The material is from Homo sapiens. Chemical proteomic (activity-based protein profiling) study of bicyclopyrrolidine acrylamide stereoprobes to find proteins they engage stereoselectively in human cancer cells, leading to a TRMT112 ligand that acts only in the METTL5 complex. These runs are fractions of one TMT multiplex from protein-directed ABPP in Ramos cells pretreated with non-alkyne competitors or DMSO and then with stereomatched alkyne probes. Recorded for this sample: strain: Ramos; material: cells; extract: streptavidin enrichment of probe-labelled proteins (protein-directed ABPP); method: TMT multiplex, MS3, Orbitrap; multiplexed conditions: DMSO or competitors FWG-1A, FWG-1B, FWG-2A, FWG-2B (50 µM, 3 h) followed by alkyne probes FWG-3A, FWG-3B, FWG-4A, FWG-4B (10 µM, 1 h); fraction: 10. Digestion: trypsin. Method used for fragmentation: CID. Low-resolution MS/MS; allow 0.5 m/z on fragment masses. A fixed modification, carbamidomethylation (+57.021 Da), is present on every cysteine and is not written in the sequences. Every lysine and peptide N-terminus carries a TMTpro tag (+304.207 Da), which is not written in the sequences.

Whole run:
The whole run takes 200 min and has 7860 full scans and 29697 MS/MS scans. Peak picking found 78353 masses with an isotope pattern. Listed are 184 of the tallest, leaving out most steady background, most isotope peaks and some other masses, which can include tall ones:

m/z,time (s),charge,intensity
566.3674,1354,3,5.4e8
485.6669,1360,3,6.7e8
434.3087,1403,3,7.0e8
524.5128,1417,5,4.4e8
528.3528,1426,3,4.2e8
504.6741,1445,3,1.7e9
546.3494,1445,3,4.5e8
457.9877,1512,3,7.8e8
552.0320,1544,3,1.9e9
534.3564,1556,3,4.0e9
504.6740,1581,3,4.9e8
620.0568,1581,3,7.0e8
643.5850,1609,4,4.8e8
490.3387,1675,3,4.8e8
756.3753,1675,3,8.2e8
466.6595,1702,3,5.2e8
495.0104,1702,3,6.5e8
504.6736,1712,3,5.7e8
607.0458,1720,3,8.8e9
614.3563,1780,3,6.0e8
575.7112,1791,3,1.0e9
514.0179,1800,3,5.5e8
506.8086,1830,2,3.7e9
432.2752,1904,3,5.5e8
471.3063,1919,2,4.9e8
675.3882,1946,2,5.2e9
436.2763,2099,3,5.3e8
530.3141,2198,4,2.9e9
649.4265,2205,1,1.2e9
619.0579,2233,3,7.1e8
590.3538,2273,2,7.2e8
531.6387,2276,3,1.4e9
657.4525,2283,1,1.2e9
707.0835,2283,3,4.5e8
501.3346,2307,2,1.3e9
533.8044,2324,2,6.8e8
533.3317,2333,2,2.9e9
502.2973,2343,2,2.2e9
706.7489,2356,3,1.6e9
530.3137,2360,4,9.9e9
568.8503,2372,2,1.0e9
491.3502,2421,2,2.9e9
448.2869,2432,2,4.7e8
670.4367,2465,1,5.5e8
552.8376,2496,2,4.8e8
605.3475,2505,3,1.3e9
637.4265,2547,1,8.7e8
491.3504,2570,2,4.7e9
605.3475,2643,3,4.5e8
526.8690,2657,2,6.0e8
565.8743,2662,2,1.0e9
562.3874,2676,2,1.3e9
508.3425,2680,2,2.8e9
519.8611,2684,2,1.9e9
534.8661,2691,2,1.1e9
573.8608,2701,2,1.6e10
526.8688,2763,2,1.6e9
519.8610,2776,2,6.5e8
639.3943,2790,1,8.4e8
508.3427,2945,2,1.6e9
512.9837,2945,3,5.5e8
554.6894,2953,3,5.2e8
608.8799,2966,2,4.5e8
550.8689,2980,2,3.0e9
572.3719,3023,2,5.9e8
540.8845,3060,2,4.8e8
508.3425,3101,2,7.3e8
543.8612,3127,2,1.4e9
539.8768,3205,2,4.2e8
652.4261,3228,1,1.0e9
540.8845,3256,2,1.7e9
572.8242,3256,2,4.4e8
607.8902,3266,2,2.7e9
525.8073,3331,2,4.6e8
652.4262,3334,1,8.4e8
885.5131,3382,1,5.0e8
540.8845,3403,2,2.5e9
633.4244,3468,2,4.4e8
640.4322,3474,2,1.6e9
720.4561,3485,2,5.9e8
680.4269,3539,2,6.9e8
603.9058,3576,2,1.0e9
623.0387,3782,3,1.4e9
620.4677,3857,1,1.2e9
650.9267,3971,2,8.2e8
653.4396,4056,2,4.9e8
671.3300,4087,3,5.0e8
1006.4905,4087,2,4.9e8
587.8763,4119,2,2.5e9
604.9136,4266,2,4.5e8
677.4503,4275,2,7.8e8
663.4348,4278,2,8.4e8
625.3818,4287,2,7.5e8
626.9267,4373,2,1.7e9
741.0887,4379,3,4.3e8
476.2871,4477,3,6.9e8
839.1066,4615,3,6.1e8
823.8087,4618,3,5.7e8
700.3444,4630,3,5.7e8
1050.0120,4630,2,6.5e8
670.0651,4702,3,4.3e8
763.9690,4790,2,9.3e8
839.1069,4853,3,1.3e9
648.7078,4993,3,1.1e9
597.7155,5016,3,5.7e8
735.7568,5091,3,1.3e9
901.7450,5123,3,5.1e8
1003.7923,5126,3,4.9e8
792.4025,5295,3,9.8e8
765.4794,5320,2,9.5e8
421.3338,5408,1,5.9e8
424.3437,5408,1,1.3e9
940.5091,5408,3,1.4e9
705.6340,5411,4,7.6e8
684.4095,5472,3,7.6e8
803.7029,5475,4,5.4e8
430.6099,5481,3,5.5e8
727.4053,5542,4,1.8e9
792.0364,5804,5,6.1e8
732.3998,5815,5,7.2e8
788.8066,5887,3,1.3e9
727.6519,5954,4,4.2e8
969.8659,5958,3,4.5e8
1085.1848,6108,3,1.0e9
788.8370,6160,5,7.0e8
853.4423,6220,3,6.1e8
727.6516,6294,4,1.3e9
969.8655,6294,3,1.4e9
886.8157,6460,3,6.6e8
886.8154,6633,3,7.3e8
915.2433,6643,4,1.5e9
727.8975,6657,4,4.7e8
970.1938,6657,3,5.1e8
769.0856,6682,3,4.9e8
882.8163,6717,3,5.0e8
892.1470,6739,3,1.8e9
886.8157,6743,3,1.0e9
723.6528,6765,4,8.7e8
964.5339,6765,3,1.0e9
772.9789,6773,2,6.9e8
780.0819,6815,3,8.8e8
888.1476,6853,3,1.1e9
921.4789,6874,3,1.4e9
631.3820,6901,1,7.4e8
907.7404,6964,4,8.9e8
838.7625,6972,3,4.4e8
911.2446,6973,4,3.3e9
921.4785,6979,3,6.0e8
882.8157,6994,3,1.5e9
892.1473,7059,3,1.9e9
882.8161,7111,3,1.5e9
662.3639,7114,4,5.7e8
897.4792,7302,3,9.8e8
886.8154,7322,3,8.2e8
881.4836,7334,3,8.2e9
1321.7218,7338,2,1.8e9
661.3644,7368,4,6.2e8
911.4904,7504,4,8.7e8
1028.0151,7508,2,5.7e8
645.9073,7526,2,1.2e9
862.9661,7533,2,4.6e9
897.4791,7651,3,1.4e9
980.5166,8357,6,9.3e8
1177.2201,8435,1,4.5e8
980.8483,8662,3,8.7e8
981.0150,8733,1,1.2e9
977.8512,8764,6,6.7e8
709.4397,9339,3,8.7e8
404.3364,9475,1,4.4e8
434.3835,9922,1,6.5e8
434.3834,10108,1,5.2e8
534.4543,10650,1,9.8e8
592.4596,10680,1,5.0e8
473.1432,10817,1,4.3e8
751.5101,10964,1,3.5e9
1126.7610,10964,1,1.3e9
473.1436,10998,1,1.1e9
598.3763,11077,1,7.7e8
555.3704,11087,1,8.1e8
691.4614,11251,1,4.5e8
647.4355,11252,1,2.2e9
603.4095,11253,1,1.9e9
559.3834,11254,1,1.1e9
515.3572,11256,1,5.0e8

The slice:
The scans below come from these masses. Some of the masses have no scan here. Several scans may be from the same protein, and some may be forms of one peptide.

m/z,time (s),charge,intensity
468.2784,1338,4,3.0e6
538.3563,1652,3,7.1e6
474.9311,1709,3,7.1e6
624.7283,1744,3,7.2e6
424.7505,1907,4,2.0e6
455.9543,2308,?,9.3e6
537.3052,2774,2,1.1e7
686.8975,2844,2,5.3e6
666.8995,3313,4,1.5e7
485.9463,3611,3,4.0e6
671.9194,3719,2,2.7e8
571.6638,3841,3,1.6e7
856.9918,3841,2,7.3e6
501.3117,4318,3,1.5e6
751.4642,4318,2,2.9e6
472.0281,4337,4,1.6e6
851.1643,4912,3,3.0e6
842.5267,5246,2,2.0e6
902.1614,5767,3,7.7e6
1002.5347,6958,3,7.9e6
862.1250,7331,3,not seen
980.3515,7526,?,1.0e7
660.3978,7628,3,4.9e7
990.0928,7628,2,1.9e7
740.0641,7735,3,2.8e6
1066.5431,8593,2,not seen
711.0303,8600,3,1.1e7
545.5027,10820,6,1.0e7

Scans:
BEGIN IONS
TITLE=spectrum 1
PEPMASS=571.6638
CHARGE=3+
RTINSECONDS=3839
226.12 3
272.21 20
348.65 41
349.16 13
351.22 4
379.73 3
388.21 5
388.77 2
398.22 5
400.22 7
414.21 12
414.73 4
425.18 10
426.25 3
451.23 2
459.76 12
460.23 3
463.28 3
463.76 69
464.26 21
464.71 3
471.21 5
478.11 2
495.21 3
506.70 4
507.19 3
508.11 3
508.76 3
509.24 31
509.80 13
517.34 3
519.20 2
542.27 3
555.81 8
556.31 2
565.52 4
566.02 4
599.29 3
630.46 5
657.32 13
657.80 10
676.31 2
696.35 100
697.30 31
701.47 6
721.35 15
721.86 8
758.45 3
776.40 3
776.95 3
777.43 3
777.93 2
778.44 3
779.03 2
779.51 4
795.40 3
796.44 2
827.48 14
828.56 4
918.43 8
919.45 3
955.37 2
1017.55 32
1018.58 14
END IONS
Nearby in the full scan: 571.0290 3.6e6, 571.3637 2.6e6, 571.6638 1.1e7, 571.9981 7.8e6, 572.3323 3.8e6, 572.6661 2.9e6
Peak annotations: 272.21 [y2 +PR]; 400.22 [y3 +Q]; 471.21 [y4 +A]; 599.29 [y5 +Q]; 696.35 [y6 +P]; 348.65 [y6++]; 795.40 [y7 +V]; 398.22 [y7++]; 955.37 [y8 +C]; 506.70 [y9++ +G]; 542.27 [y10++ +A]; 517.34 [b2 +IV]; 630.46 [b3 +L]; 701.47 [b4 +A]; 758.45 [b5 +G]; 918.43 [b6 +C]; 459.76 [b6++]; 1017.55 [b7 +V]; 509.24 [b7++]; 657.32 [b10++ +PQA]; 721.35 [b11++ +Q]; 778.44 [y7-NH3]; 697.30 [y6 iso1]; 919.45 [b6 iso1]; 1018.58 [b7 iso1]
Likeliest peptide: IVLAGCVPQAQPR
Posterior probability: 99%

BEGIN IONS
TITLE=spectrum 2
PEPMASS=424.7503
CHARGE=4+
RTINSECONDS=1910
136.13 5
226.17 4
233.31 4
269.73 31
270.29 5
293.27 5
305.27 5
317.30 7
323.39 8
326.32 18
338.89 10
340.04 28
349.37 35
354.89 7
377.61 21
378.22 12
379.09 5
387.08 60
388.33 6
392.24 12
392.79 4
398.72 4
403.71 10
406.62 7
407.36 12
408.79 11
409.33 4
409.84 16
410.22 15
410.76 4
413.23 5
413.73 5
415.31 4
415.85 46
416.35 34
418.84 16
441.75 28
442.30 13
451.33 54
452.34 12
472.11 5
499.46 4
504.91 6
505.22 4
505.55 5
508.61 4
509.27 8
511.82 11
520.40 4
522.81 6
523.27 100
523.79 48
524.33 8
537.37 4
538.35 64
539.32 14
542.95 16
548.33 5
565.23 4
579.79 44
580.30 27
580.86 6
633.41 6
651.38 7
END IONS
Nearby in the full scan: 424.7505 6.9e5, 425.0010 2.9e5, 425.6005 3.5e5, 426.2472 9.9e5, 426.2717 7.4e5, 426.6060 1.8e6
Peak annotations: 451.33 [y1 +K]; 538.35 [y2 +S]; 269.73 [y2++]; 651.38 [y3 +L]; 326.32 [y3++]; 392.24 [b4++]; 441.75 [b5++ +V]; 523.27 [b6++ +Y]; 349.37 [b6+++]; 579.79 [b7++ +L]; 387.08 [b7+++]; 633.41 [y3-H2O]; 415.85 [y8+++ or b8+++]; 136.13 [Y immonium]; 539.32 [y2 iso1]
Likeliest peptide: FHGHVYLSK
Posterior probability: 99%

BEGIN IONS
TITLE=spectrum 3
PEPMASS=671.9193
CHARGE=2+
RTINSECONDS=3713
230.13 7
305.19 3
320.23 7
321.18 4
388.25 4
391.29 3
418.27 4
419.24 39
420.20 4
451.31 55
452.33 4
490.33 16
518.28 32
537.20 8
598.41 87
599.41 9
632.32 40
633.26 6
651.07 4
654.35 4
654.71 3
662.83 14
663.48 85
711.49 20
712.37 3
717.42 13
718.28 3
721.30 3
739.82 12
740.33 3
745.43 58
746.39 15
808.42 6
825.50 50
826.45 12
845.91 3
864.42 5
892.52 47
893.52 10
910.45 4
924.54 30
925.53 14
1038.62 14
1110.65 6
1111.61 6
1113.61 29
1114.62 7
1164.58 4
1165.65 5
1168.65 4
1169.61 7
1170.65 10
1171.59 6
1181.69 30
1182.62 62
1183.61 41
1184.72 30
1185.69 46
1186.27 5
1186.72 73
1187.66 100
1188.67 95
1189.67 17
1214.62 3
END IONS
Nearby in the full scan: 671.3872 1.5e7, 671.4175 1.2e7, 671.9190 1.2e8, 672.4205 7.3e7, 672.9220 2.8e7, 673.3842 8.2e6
Peak annotations: 451.31 [y1 +K]; 598.41 [y2 +F]; 925.53 [y6]; 418.27 [b1 +I]; 745.43 [b5]; 892.52 [b6 +F]; 717.42 [a5]; 662.83 [precursor-H2O++]; 452.33 [y1 iso1]; 599.41 [y2 iso1]; 746.39 [b5 iso1]; 893.52 [b6 iso1]
Likeliest peptide: INVGGFK
Posterior probability: 40%
Runners-up: LNVGGFK (40%); none of these (20%)
These differ only by I and L, which have the same mass.

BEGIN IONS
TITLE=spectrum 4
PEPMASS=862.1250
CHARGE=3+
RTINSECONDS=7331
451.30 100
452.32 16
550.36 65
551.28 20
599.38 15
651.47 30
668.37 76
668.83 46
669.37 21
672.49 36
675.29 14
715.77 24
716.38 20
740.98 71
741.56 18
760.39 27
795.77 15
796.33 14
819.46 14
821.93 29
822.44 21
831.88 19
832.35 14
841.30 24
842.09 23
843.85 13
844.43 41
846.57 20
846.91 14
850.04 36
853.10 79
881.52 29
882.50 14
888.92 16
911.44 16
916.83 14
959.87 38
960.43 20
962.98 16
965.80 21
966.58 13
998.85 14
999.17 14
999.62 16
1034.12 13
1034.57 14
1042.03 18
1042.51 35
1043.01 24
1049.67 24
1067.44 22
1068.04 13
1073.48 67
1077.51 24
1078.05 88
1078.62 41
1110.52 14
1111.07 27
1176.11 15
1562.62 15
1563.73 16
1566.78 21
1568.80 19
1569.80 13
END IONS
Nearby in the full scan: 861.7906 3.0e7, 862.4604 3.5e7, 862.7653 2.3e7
Peak annotations: -
Likeliest peptide: no peptide assigned

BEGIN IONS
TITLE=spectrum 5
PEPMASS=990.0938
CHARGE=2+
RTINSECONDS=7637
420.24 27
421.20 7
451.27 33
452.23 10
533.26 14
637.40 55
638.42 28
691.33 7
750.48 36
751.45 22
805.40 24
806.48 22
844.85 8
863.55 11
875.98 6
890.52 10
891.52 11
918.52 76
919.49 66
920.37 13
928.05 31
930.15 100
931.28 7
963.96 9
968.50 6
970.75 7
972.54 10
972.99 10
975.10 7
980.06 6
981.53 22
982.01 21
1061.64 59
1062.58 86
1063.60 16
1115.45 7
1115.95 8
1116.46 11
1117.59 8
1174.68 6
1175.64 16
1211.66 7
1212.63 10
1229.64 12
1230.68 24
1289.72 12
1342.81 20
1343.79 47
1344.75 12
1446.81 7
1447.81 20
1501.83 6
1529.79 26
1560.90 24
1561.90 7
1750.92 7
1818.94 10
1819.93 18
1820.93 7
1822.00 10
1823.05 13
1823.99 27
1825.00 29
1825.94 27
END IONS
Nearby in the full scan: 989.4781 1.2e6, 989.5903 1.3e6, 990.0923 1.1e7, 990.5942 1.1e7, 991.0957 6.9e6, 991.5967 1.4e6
Peak annotations: 451.27 [y1 +K]; 637.40 [y2 +W]; 750.48 [y3 +L]; 863.55 [y4 +L]; 1061.64 [y6 +PT]; 1174.68 [y7 +L]; 1446.81 [y10 +GTN]; 420.24 [b1 +D]; 533.26 [b2 +I]; 691.33 [b4 +GT]; 805.40 [b5 +N]; 918.52 [b6 +L]; 1229.64 [b9 +PTL]; 1342.81 [b10 +L]; 1211.66 [b9-H2O]; 1212.63 [b9-NH3]; 890.52 [a6]; 421.20 [b1 iso1]; 452.23 [y1 iso1]; 638.42 [y2 iso1]; 751.45 [y3 iso1]
Likeliest peptide: DIGTNLPTLLWK
Posterior probability: 99%

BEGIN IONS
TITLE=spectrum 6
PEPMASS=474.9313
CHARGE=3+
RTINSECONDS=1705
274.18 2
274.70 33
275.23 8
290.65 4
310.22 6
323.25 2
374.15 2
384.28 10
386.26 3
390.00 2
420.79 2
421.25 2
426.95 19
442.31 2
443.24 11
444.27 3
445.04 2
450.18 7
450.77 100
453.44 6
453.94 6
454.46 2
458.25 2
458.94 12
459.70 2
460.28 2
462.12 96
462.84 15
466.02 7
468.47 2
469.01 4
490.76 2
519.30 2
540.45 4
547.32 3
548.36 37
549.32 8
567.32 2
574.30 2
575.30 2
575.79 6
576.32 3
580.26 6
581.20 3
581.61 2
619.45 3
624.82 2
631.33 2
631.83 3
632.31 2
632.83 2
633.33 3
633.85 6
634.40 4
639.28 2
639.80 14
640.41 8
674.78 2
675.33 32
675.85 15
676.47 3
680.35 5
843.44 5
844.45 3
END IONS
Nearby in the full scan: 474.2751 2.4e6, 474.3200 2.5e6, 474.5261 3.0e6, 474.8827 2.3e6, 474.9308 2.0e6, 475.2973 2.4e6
Peak annotations: 386.26 [y3 +PNR]; 443.24 [y4 +G]; 580.26 [y5 +H]; 290.65 [y5++]; 567.32 [b2 +VY]; 680.35 [b3 +L]; 843.44 [b4 +Y]; 519.30 [b6++ +HG]; 444.27 [y4 iso1]; 581.20 [y5 iso1]; 844.45 [b4 iso1]
Likeliest peptide: VYLYHGPNR
Posterior probability: 90%

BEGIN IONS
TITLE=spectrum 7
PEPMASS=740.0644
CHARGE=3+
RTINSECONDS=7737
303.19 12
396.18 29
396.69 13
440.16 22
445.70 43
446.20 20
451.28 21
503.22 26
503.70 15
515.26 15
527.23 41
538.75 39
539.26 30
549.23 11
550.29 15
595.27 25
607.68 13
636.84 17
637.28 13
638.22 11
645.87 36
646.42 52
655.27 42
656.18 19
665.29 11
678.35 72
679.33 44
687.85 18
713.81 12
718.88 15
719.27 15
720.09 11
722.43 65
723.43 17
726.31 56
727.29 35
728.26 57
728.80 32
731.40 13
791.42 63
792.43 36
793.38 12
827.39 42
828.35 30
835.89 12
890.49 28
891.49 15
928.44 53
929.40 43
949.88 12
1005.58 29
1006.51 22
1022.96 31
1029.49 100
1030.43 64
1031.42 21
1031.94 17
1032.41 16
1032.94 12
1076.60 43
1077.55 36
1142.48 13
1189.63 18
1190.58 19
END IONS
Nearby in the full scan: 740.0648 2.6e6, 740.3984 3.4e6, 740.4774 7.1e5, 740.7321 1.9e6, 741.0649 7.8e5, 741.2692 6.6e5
Peak annotations: 303.19 [y2 +QR]; 440.16 [y3 +H]; 527.23 [y4 +S]; 655.27 [y5 +Q]; 726.31 [y6 +A]; 827.39 [y7 +T]; 928.44 [y8 +T]; 1029.49 [y9 +T]; 515.26 [y9++]; 1142.48 [y10 +I]; 665.29 [y12++ +DA]; 835.89 [y15++ +EIV]; 549.23 [b2 +IM]; 678.35 [b3 +E]; 791.42 [b4 +I]; 890.49 [b5 +V]; 1005.58 [b6 +D]; 1076.60 [b7 +A]; 1189.63 [b8 +I]; 645.87 [b9++ +T]; 1022.96 [b16++]; 637.28 [y5-H2O]; 636.84 [b9-H2O++]; 656.18 [y5 iso1]; 792.43 [b4 iso1]; 891.49 [b5 iso1]; 1006.51 [b6 iso1]; 1030.43 [y9 iso1]; 1077.55 [b7 iso1]
Likeliest peptide: IMEIVDAITTTAQSHQR
Posterior probability: 95%

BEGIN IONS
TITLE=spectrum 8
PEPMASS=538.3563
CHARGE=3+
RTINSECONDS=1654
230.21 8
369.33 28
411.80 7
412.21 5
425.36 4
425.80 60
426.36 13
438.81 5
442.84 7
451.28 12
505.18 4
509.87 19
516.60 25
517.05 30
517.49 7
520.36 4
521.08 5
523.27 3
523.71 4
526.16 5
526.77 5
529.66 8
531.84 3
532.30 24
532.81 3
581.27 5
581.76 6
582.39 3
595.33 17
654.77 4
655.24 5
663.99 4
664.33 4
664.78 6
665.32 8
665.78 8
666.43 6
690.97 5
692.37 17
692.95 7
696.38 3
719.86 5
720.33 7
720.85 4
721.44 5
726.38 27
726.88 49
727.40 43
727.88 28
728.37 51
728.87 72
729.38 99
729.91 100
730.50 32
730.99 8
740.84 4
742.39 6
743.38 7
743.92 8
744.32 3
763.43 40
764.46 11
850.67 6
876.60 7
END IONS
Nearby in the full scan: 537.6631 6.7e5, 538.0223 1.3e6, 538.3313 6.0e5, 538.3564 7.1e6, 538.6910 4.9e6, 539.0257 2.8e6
Peak annotations: 451.28 [y1 +K]; 595.33 [y3 +GS]; 763.43 [y5 +PA]; 876.60 [y6 +L]; 438.81 [y6++]; 369.33 [b1++ +K]; 850.67 [b2 +L]; 425.80 [b2++]; 509.87 [b4++ +PA]; 532.30 [precursor-H2O+++]; 764.46 [y5 iso1]
Likeliest peptide: KLPAGSK
Posterior probability: 95%

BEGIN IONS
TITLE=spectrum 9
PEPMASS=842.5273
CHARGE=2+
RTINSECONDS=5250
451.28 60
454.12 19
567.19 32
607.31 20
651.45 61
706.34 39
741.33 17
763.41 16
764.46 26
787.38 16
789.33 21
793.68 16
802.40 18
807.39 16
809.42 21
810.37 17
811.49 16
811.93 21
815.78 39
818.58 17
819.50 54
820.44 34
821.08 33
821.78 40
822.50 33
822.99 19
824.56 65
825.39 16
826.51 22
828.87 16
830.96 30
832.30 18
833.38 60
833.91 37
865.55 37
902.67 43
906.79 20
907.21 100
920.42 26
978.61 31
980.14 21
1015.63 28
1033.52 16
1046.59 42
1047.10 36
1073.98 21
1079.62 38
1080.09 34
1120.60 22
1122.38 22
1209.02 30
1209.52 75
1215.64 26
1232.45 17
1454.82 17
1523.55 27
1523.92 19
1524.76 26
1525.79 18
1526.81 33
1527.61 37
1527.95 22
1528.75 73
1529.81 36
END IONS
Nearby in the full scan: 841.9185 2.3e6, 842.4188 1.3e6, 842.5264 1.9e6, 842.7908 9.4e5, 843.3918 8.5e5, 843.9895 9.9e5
Peak annotations: 451.28 [y1 +K]; 651.45 [y3 +SL]; 764.46 [y4 +L]; 865.55 [y5 +T]; 978.61 [y6 +L]; 607.31 [b3 +TSN]; 706.34 [b4 +V]; 819.50 [b5 +L]; 920.42 [b6 +T]; 1033.52 [b7 +L]; 1120.60 [b8 +S]; 802.40 [b5-NH3]; 1015.63 [b7-H2O]; 1215.64 [b9-H2O]; 833.38 [precursor-H2O++]; 820.44 [b5 iso1]
Likeliest peptide: TSNVLTLSLK
Posterior probability: 99%

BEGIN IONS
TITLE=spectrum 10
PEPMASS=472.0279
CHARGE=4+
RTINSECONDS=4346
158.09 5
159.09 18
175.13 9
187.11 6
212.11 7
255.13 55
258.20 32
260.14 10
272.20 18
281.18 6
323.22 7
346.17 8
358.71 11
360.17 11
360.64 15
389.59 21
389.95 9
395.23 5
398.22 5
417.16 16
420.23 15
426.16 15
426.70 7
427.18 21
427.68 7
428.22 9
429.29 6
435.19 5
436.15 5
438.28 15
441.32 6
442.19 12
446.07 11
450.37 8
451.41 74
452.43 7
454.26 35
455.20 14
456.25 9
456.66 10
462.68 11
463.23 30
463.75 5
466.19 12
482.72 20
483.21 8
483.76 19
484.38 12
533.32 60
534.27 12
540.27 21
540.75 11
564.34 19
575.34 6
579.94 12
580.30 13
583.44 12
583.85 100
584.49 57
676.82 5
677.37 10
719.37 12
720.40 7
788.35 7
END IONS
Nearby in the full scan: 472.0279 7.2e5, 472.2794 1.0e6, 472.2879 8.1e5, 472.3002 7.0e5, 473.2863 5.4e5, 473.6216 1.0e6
Peak annotations: 451.41 [y1 +K]; 540.27 [y6++]; 583.85 [y7++ +S]; 677.37 [y8++ +W]; 420.23 [b1 +D]; 533.32 [b2 +L]; 719.37 [b3 +W]; 788.35 [b4-H2O]; 159.09 [W immonium]; 452.43 [y1 iso1]; 534.27 [b2 iso1]; 720.40 [b3 iso1]
Likeliest peptide: DLWSLLHHQK
Posterior probability: 99%

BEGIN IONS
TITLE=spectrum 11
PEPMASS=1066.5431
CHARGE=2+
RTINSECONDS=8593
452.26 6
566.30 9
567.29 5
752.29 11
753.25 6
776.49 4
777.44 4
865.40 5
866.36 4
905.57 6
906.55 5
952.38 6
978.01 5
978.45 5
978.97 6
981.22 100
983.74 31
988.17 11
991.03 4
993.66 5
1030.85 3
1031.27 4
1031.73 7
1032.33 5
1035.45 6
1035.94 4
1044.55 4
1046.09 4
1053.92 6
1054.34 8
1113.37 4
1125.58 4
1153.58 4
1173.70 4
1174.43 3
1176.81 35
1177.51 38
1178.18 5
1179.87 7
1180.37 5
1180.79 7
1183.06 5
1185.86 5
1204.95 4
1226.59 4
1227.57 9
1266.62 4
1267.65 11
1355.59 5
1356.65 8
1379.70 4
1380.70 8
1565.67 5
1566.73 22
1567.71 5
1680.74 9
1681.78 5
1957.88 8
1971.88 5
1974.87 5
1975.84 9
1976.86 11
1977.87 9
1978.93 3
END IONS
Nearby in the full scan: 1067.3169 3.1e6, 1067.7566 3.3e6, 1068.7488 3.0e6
Peak annotations: 752.29 [y7]; 865.40 [y8 +L]; 1226.59 [y11 +TFL]; 1355.59 [y12 +E]; 1565.67 [y14 +PI]; 452.26 [b1 +F]; 566.30 [b2 +N]; 776.49 [b4 +PI]; 905.57 [b5 +E]; 1153.58 [b7 +TF]; 1266.62 [b8 +L]; 1379.70 [b9 +L]; 753.25 [y7 iso1]; 866.36 [y8 iso1]; 906.55 [b5 iso1]
Likeliest peptide: FNPIETFLLGSCASDR as its M+1 isotope
Posterior probability: 90%

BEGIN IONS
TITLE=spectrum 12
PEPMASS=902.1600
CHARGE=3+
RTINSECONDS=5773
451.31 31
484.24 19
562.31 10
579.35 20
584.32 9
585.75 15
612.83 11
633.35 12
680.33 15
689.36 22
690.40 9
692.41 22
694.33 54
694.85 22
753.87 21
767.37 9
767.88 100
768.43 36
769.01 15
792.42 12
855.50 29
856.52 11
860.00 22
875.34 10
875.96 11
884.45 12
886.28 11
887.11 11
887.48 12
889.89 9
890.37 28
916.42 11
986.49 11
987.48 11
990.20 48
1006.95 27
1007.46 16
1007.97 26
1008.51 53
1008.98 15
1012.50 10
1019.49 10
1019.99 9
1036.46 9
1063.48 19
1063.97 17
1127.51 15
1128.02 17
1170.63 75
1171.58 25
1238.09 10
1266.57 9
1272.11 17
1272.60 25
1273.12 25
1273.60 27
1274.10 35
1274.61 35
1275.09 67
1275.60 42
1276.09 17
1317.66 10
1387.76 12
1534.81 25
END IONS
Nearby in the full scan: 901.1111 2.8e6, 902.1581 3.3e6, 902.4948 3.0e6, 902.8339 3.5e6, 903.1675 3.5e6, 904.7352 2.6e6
Peak annotations: 451.31 [y1 +K]; 579.35 [y2 +Q]; 692.41 [y3 +L]; 855.50 [y4 +Y]; 986.49 [y5 +M]; 1170.63 [y7 +PS]; 585.75 [y7++]; 1317.66 [y8 +F]; 484.24 [b3++ +KDD]; 584.32 [b5++ +VT]; 612.83 [b6++ +G]; 1387.76 [b7 +Y]; 694.33 [b7++]; 1534.81 [b8 +F]; 767.88 [b8++]; 860.00 [b10++ +PS]; 1006.95 [b12++ +MY]; 1063.48 [b13++ +L]; 1128.02 [b14++ +Q]; 562.31 [y2-NH3]; 916.42 [b11-H2O++]; 856.52 [y4 iso1]; 1171.58 [y7 iso1]
Likeliest peptide: KDDVTGYFPSMYLQK
Posterior probability: 99%

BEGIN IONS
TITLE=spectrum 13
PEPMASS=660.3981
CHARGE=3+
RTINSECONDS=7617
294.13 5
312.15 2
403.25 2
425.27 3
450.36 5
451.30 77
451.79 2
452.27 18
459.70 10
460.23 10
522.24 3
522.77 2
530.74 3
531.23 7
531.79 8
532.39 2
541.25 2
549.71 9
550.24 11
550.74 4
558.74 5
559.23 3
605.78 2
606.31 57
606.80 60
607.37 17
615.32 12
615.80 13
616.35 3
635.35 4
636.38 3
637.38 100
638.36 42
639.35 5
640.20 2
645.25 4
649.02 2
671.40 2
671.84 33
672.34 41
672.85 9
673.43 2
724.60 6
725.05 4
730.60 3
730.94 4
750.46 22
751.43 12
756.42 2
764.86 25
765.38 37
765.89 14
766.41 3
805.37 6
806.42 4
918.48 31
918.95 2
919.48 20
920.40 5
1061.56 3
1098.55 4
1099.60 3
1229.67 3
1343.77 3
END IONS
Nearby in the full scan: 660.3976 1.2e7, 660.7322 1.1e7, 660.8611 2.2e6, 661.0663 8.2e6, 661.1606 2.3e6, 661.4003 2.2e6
The same neutral mass as scan 5, in a different charge state and at about the same time. The peaks in common include scan 5's b5, b6, b9, y1, y2, y3 and y6.
Peak annotations: 451.30 [y1 +K]; 637.38 [y2 +W]; 750.46 [y3 +L]; 1061.56 [y6 +PTL]; 531.79 [y6++]; 805.37 [b5]; 918.48 [b6 +L]; 459.70 [b6++]; 1229.67 [b9 +PTL]; 615.80 [b9++]; 672.34 [b10++ +L]; 765.38 [b11++ +W]; 1098.55 [b8-H2O]; 549.71 [b8-H2O++]; 606.31 [b9-H2O++]; 638.36 [y2 iso1]; 751.43 [y3 iso1]; 806.42 [b5 iso1]
Likeliest peptide: DIGTNLPTLLWK
Posterior probability: 99%

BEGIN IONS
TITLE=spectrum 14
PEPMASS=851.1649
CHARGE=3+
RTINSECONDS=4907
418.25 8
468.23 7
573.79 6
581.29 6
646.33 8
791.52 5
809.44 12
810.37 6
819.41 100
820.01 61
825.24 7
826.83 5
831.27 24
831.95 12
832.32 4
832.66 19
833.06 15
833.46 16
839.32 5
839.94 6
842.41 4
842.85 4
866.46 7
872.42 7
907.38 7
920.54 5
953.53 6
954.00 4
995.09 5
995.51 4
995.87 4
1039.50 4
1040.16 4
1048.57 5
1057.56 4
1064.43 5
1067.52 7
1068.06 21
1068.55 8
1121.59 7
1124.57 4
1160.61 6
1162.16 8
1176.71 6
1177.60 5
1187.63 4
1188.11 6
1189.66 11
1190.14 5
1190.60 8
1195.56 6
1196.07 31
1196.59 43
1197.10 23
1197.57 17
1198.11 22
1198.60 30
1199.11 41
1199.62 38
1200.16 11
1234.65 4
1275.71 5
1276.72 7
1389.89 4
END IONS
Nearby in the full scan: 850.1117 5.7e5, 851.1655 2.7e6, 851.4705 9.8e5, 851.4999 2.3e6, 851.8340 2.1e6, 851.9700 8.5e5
Peak annotations: 791.52 [y4]; 920.54 [y5 +E]; 1048.57 [y6 +Q]; 1176.71 [y7 +Q]; 1275.71 [y8 +V]; 953.53 [y14++]; 1068.06 [y17++ +GGN]; 418.25 [b1 +L]; 646.33 [b4 +GGN]; 809.44 [b5 +Y]; 866.46 [b6 +G]; 1064.43 [b8 +PT]; 1276.72 [b10 +VL]; 1189.66 [b17++]; 810.37 [b5 iso1]; 1177.60 [y7 iso1]
Likeliest peptide: LGGNYGPTVLVQQEALKR
Posterior probability: 90%

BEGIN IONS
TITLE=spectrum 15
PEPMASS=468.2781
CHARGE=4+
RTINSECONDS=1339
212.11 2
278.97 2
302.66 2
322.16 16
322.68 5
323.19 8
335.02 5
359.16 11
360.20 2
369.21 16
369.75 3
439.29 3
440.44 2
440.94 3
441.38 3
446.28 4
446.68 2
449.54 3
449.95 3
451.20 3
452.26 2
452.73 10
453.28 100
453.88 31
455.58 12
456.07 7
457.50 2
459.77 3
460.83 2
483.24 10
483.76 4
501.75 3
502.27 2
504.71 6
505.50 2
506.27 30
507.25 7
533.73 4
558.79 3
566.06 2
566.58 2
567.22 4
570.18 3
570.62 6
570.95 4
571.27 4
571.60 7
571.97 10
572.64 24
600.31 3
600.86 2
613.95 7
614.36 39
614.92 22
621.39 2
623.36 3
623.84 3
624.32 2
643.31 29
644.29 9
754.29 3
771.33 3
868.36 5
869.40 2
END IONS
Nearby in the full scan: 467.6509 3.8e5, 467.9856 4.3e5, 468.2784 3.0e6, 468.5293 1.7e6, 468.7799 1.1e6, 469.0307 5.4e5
Peak annotations: 359.16 [y3 +SPR]; 506.27 [y4 +F]; 643.31 [y5 +H]; 322.16 [y5++]; 771.33 [y6 +Q]; 868.36 [y7 +P]; 483.24 [y8++ +P]; 369.21 [b1++ +K]; 453.28 [b3++ +PA]; 614.36 [b6++ +PPQ]; 455.58 [b7+++ +H]; 360.20 [y3 iso1]; 507.25 [y4 iso1]; 644.29 [y5 iso1]; 869.40 [y7 iso1]
Likeliest peptide: KPAPPQHFSPR
Posterior probability: 99%

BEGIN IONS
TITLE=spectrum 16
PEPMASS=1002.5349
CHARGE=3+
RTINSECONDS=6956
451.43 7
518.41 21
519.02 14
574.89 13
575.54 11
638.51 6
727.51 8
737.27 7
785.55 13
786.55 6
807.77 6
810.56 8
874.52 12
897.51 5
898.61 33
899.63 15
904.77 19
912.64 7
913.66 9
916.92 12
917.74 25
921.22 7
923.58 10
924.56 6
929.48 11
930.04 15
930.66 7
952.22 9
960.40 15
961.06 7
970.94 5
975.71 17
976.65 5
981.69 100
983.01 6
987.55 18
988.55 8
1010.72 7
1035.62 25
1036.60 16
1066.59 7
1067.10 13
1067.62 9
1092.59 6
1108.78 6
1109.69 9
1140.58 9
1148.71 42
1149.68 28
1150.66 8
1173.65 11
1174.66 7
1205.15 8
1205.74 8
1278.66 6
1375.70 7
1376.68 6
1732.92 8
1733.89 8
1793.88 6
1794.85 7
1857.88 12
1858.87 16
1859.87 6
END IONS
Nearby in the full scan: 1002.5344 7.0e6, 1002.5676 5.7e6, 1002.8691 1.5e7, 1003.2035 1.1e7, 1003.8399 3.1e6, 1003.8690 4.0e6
Peak annotations: 451.43 [y1 +K]; 727.51 [y3 +EM(+15.99)]; 874.52 [y4 +M(+15.99)]; 987.55 [y5 +L]; 1173.65 [y7 +SV]; 1375.70 [y9 +SD]; 1857.88 [y14]; 929.48 [y14++]; 638.51 [b3 +VYA]; 785.55 [b4 +F]; 898.61 [b5 +L]; 1035.62 [b6 +H]; 518.41 [b6++]; 1148.71 [b7 +I]; 574.89 [b7++]; 916.92 [b14++]; 960.40 [b15++ +S]; 1066.59 [b17++ +VL]; 1140.58 [b18++ +M(+15.99)]; 786.55 [b4 iso1]; 899.63 [b5 iso1]; 988.55 [y5 iso1]; 1036.60 [b6 iso1]; 1149.68 [b7 iso1]; 1174.66 [y7 iso1]; 1376.68 [y9 iso1]; 1858.87 [y14 iso1]
Likeliest peptide: VYAFLHIPVQSASDSVLM(+15.99)EM(+15.99)K
Posterior probability: 99%

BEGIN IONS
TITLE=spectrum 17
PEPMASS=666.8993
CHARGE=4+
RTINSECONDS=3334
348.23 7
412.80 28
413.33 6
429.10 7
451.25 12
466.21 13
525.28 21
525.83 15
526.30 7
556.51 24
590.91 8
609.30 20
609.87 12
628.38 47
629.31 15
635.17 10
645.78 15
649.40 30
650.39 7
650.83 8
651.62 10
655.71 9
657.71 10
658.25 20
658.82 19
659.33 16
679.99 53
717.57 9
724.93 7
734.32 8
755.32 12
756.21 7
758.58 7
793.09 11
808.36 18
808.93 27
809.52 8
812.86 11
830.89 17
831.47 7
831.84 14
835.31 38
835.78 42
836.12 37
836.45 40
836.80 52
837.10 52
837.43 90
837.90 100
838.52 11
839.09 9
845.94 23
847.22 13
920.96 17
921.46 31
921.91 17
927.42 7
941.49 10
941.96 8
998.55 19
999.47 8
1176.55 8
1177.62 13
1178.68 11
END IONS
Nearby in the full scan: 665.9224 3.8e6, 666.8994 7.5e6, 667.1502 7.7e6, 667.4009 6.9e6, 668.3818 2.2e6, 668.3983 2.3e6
Peak annotations: 628.38 [y5]; 451.25 [y8++ +SAD]; 998.55 [y9 +P]; 808.93 [y15++]; 920.96 [y17++ +PQ]; 758.58 [y18+++ +K]; 412.80 [b2++ +SK]; 525.28 [b4++ +PQ]; 609.30 [b6++ +PA]; 658.82 [b7++ +V]; 556.51 [b10+++ +PPR]; 679.99 [b14+++]; 717.57 [b15+++ +L]; 793.09 [b17+++ +IL]; 629.31 [y5 iso1]; 999.47 [y9 iso1]
Likeliest peptide: SKPQPAVPPRPSADLILNR
Posterior probability: 98%

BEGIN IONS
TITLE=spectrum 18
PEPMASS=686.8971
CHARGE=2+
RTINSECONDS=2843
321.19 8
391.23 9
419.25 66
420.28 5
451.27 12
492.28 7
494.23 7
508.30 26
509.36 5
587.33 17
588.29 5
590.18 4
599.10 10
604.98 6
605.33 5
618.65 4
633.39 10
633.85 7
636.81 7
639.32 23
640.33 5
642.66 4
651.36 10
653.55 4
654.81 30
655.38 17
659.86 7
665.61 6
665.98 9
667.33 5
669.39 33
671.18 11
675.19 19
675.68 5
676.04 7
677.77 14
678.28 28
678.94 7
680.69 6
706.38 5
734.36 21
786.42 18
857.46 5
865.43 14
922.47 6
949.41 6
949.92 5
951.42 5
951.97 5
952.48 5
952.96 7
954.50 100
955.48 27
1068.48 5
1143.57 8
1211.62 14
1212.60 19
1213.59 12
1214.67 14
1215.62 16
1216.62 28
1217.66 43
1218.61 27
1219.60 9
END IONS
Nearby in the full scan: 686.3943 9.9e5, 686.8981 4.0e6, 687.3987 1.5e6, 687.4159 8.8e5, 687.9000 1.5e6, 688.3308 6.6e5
Peak annotations: 451.27 [y1 +K]; 508.30 [y2 +G]; 639.32 [y3 +M]; 786.42 [y4 +F]; 857.46 [y5 +A]; 954.50 [y6 +P]; 419.25 [b1 +N]; 587.33 [b3 +PA]; 734.36 [b4 +F]; 865.43 [b5 +M]; 922.47 [b6 +G]; 391.23 [a1]; 706.38 [a4]; 677.77 [precursor-H2O++]; 420.28 [b1 iso1]; 509.36 [y2 iso1]; 588.29 [b3 iso1]; 640.33 [y3 iso1]; 955.48 [y6 iso1]
Likeliest peptide: NPAFMGK
Posterior probability: 99%

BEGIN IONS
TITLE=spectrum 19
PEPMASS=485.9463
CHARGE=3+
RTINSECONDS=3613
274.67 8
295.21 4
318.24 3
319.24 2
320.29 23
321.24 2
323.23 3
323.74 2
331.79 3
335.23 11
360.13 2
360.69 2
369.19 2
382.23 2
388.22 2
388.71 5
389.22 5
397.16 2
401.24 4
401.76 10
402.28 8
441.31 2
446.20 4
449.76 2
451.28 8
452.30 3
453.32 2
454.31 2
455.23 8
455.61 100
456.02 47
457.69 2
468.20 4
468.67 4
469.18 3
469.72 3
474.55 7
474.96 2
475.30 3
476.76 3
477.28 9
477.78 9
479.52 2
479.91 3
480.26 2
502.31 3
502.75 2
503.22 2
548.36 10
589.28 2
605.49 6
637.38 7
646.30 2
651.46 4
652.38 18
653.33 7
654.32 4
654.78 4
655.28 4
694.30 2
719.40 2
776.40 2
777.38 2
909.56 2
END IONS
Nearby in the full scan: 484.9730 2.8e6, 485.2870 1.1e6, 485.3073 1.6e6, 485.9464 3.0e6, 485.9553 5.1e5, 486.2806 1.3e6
Peak annotations: 451.28 [y1 +K]; 548.36 [y2 +P]; 455.23 [b5++]
Likeliest peptide: M(+15.99)ERGNPK
Posterior probability: 55%
Runners-up: none of these (45%)

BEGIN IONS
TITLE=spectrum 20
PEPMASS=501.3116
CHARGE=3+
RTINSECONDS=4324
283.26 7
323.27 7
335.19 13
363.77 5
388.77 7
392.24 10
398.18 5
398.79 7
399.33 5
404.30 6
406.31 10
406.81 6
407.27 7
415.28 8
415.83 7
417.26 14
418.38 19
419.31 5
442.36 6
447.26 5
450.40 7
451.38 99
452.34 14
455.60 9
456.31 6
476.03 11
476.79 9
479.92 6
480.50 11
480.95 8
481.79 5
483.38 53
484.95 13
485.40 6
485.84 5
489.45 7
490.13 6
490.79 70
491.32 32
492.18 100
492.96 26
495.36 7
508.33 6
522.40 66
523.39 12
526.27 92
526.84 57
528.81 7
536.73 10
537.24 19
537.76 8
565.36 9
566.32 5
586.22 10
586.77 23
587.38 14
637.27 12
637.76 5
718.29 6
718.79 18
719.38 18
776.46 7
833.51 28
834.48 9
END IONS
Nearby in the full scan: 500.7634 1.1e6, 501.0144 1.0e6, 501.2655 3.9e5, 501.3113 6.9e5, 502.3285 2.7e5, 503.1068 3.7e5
Peak annotations: 451.38 [y1 +K]; 522.40 [y2 +A]; 335.19 [y3++ +F]; 363.77 [y4++ +G]; 392.24 [y5++ +G]; 404.30 [b1 +V]; 719.38 [b4 +TTL]; 776.46 [b5 +G]; 833.51 [b6 +G]; 417.26 [b6++]; 490.79 [b7++ +F]; 526.27 [b8++ +A]; 452.34 [y1 iso1]; 523.39 [y2 iso1]; 834.48 [b6 iso1]
Likeliest peptide: VTTLGGFAK
Posterior probability: 99%

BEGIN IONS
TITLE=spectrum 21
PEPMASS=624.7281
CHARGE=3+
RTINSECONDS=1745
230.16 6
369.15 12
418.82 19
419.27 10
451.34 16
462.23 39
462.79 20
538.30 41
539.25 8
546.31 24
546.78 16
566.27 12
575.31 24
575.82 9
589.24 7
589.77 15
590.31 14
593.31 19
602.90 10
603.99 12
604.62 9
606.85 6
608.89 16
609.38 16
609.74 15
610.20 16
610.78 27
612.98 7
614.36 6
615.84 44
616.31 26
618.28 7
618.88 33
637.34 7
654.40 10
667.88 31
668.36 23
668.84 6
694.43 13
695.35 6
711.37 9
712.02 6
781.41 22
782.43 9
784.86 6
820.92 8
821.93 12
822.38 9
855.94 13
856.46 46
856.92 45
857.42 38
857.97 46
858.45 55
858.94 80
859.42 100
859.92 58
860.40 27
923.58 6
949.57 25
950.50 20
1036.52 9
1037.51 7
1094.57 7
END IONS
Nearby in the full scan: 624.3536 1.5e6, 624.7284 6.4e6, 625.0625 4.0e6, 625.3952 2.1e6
Peak annotations: 451.34 [y1 +K]; 538.30 [y2 +S]; 637.34 [y3 +V]; 694.43 [y4 +G]; 781.41 [y5 +S]; 949.57 [y7 +PA]; 1036.52 [y8 +S]; 369.15 [b1++ +K]; 418.82 [b2++ +V]; 923.58 [b3 +S]; 462.23 [b3++]; 546.31 [b5++ +PA]; 589.77 [b6++ +S]; 618.28 [b7++ +G]; 667.88 [b8++ +V]; 711.37 [b9++ +S]; 609.38 [b7-H2O++]; 539.25 [y2 iso1]; 695.35 [y4 iso1]; 782.43 [y5 iso1]; 1037.51 [y8 iso1]
Likeliest peptide: KVSPASGVSK
Posterior probability: 99%

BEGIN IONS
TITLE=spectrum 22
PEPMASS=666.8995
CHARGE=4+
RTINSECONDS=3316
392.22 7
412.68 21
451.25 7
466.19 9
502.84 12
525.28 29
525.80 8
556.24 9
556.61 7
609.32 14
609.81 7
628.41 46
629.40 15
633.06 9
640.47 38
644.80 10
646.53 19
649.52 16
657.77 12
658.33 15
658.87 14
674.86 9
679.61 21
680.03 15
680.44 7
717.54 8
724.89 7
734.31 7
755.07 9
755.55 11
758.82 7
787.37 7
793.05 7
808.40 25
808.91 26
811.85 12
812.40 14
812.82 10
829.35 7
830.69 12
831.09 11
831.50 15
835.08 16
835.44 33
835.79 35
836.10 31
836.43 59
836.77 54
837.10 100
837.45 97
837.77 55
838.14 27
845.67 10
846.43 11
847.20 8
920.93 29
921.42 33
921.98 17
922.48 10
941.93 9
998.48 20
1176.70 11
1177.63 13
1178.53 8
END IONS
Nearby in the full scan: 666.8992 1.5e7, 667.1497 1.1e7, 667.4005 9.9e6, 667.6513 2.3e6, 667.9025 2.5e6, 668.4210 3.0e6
Same precursor as scan 17 and at about the same time. Shared peaks include that scan's b10+++, b15+++, b17+++, y5, y8++, y9, y15++ and y17++.
Peak annotations: 628.41 [y5]; 451.25 [y8++ +SAD]; 998.48 [y9 +P]; 674.86 [y12++ +PPR]; 724.89 [y13++ +V]; 808.91 [y15++ +PA]; 920.93 [y17++ +PQ]; 392.22 [b1 +S]; 525.28 [b4++ +KPQ]; 609.32 [b6++ +PA]; 658.87 [b7++ +V]; 556.61 [b10+++ +PPR]; 717.54 [b15+++]; 793.05 [b17+++ +IL]; 831.09 [b18+++ +N]; 629.40 [y5 iso1]
Likeliest peptide: SKPQPAVPPRPSADLILNR
Posterior probability: 99%

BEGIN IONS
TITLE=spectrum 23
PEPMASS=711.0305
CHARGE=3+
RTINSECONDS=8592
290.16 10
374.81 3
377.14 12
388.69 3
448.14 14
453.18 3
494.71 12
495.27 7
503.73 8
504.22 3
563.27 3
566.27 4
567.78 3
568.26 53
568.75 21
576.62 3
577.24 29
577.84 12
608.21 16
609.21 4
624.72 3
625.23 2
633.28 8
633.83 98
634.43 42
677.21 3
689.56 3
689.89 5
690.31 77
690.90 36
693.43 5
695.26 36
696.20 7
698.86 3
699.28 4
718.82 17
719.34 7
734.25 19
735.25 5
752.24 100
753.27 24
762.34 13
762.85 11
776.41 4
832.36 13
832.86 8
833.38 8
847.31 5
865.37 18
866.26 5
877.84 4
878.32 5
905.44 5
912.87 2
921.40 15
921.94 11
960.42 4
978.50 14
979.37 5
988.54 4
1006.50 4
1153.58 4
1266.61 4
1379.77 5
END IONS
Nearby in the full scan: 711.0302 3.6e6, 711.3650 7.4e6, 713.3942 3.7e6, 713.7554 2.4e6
Peak annotations: 290.16 [y2 +DR]; 377.14 [y3 +S]; 448.14 [y4 +A]; 608.21 [y5 +C]; 695.26 [y6 +S]; 752.24 [y7 +G]; 865.37 [y8 +L]; 563.27 [y10++ +FL]; 566.27 [b2 +FN]; 776.41 [b4 +PI]; 905.44 [b5 +E]; 1006.50 [b6 +T]; 503.73 [b6++]; 1153.58 [b7 +F]; 577.24 [b7++]; 1266.61 [b8 +L]; 633.83 [b8++]; 1379.77 [b9 +L]; 690.31 [b9++]; 718.82 [b10++ +G]; 762.34 [b11++ +S]; 877.84 [b13++ +CA]; 921.40 [b14++ +S]; 677.21 [y6-H2O]; 734.25 [y7-H2O]; 847.31 [y8-H2O]; 960.42 [y9-H2O]; 988.54 [b6-H2O]; 978.50 [y9 or a6]; 609.21 [y5 iso1]; 696.20 [y6 iso1]; 753.27 [y7 iso1]; 866.26 [y8 iso1]
Likeliest peptide: FNPIETFLLGSCASDR
Posterior probability: 99%

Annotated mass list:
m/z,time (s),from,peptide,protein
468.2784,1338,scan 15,KPAPPQHFSPR,USP36
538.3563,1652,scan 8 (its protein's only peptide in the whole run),KLPAGSK,SINHCAF (rests on one peptide)
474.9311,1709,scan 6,VYLYHGPNR,TTF2
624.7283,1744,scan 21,KVSPASGVSK,TTF2
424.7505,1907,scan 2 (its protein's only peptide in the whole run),FHGHVYLSK,SMG7 (rests on one peptide)
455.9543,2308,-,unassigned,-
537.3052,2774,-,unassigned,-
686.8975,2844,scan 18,NPAFMGK,CDKAL1
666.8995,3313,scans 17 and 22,SKPQPAVPPRPSADLILNR,NCF1B (or a close relative)
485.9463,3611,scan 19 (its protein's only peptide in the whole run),M(+15.99)ERGNPK (uncertain),"KIAA0319, if the peptide is right (rests on one peptide)"
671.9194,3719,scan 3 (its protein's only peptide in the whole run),INVGGFK (only a guess),"KCNS2 (or a close relative), if the peptide is right (rests on one peptide)"
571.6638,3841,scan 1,IVLAGCVPQAQPR,CDKAL1
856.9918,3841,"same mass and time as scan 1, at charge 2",IVLAGCVPQAQPR,CDKAL1
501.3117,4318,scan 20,VTTLGGFAK,ARID2
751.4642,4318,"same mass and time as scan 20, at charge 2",VTTLGGFAK,ARID2
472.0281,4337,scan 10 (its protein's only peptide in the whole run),DLWSLLHHQK,MDN1 (rests on one peptide)
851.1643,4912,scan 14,LGGNYGPTVLVQQEALKR,BCAT2
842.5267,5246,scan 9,TSNVLTLSLK,USP36
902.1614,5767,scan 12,KDDVTGYFPSMYLQK,NCF1B (or a close relative)
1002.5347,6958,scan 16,VYAFLHIPVQSASDSVLM(+15.99)EM(+15.99)K,CDKAL1
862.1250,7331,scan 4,unassigned,-
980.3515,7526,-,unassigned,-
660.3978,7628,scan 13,DIGTNLPTLLWK,CDKAL1
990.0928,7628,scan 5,DIGTNLPTLLWK,CDKAL1
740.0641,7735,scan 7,IMEIVDAITTTAQSHQR,PFKM
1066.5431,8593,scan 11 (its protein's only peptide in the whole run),FNPIETFLLGSCASDR as its M+1 isotope,DCAF13 (rests on one peptide)
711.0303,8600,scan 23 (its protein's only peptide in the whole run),FNPIETFLLGSCASDR,DCAF13 (rests on one peptide)
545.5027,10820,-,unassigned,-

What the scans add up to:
- Scans 1, 5, 13, 16 and 18: 4 peptides of Threonylcarbamoyladenosine tRNA methylthiotransferase (CDKAL1, Q5VV42). These scans cover residues 133-145, 266-277, 314-334 and 467-473 of its 579 residues.
- Scans 6 and 21: 2 peptides of Transcription termination factor 2 (TTF2, Q9UNY4). These scans cover residues 394-403 and 671-679 of its 1162 residues.
- Scans 9 and 15: 2 peptides of Ubiquitin carboxyl-terminal hydrolase 36 (USP36, Q9P275). These scans cover residues 320-329 and 538-548 of its 1123 residues.
- Scans 12, 17 and 22: 2 peptides of Putative neutrophil cytosol factor 1B (NCF1B, A6NI72). These scans cover residues 269-283 and 360-378 of its 391 residues. Each could also come from a close relative.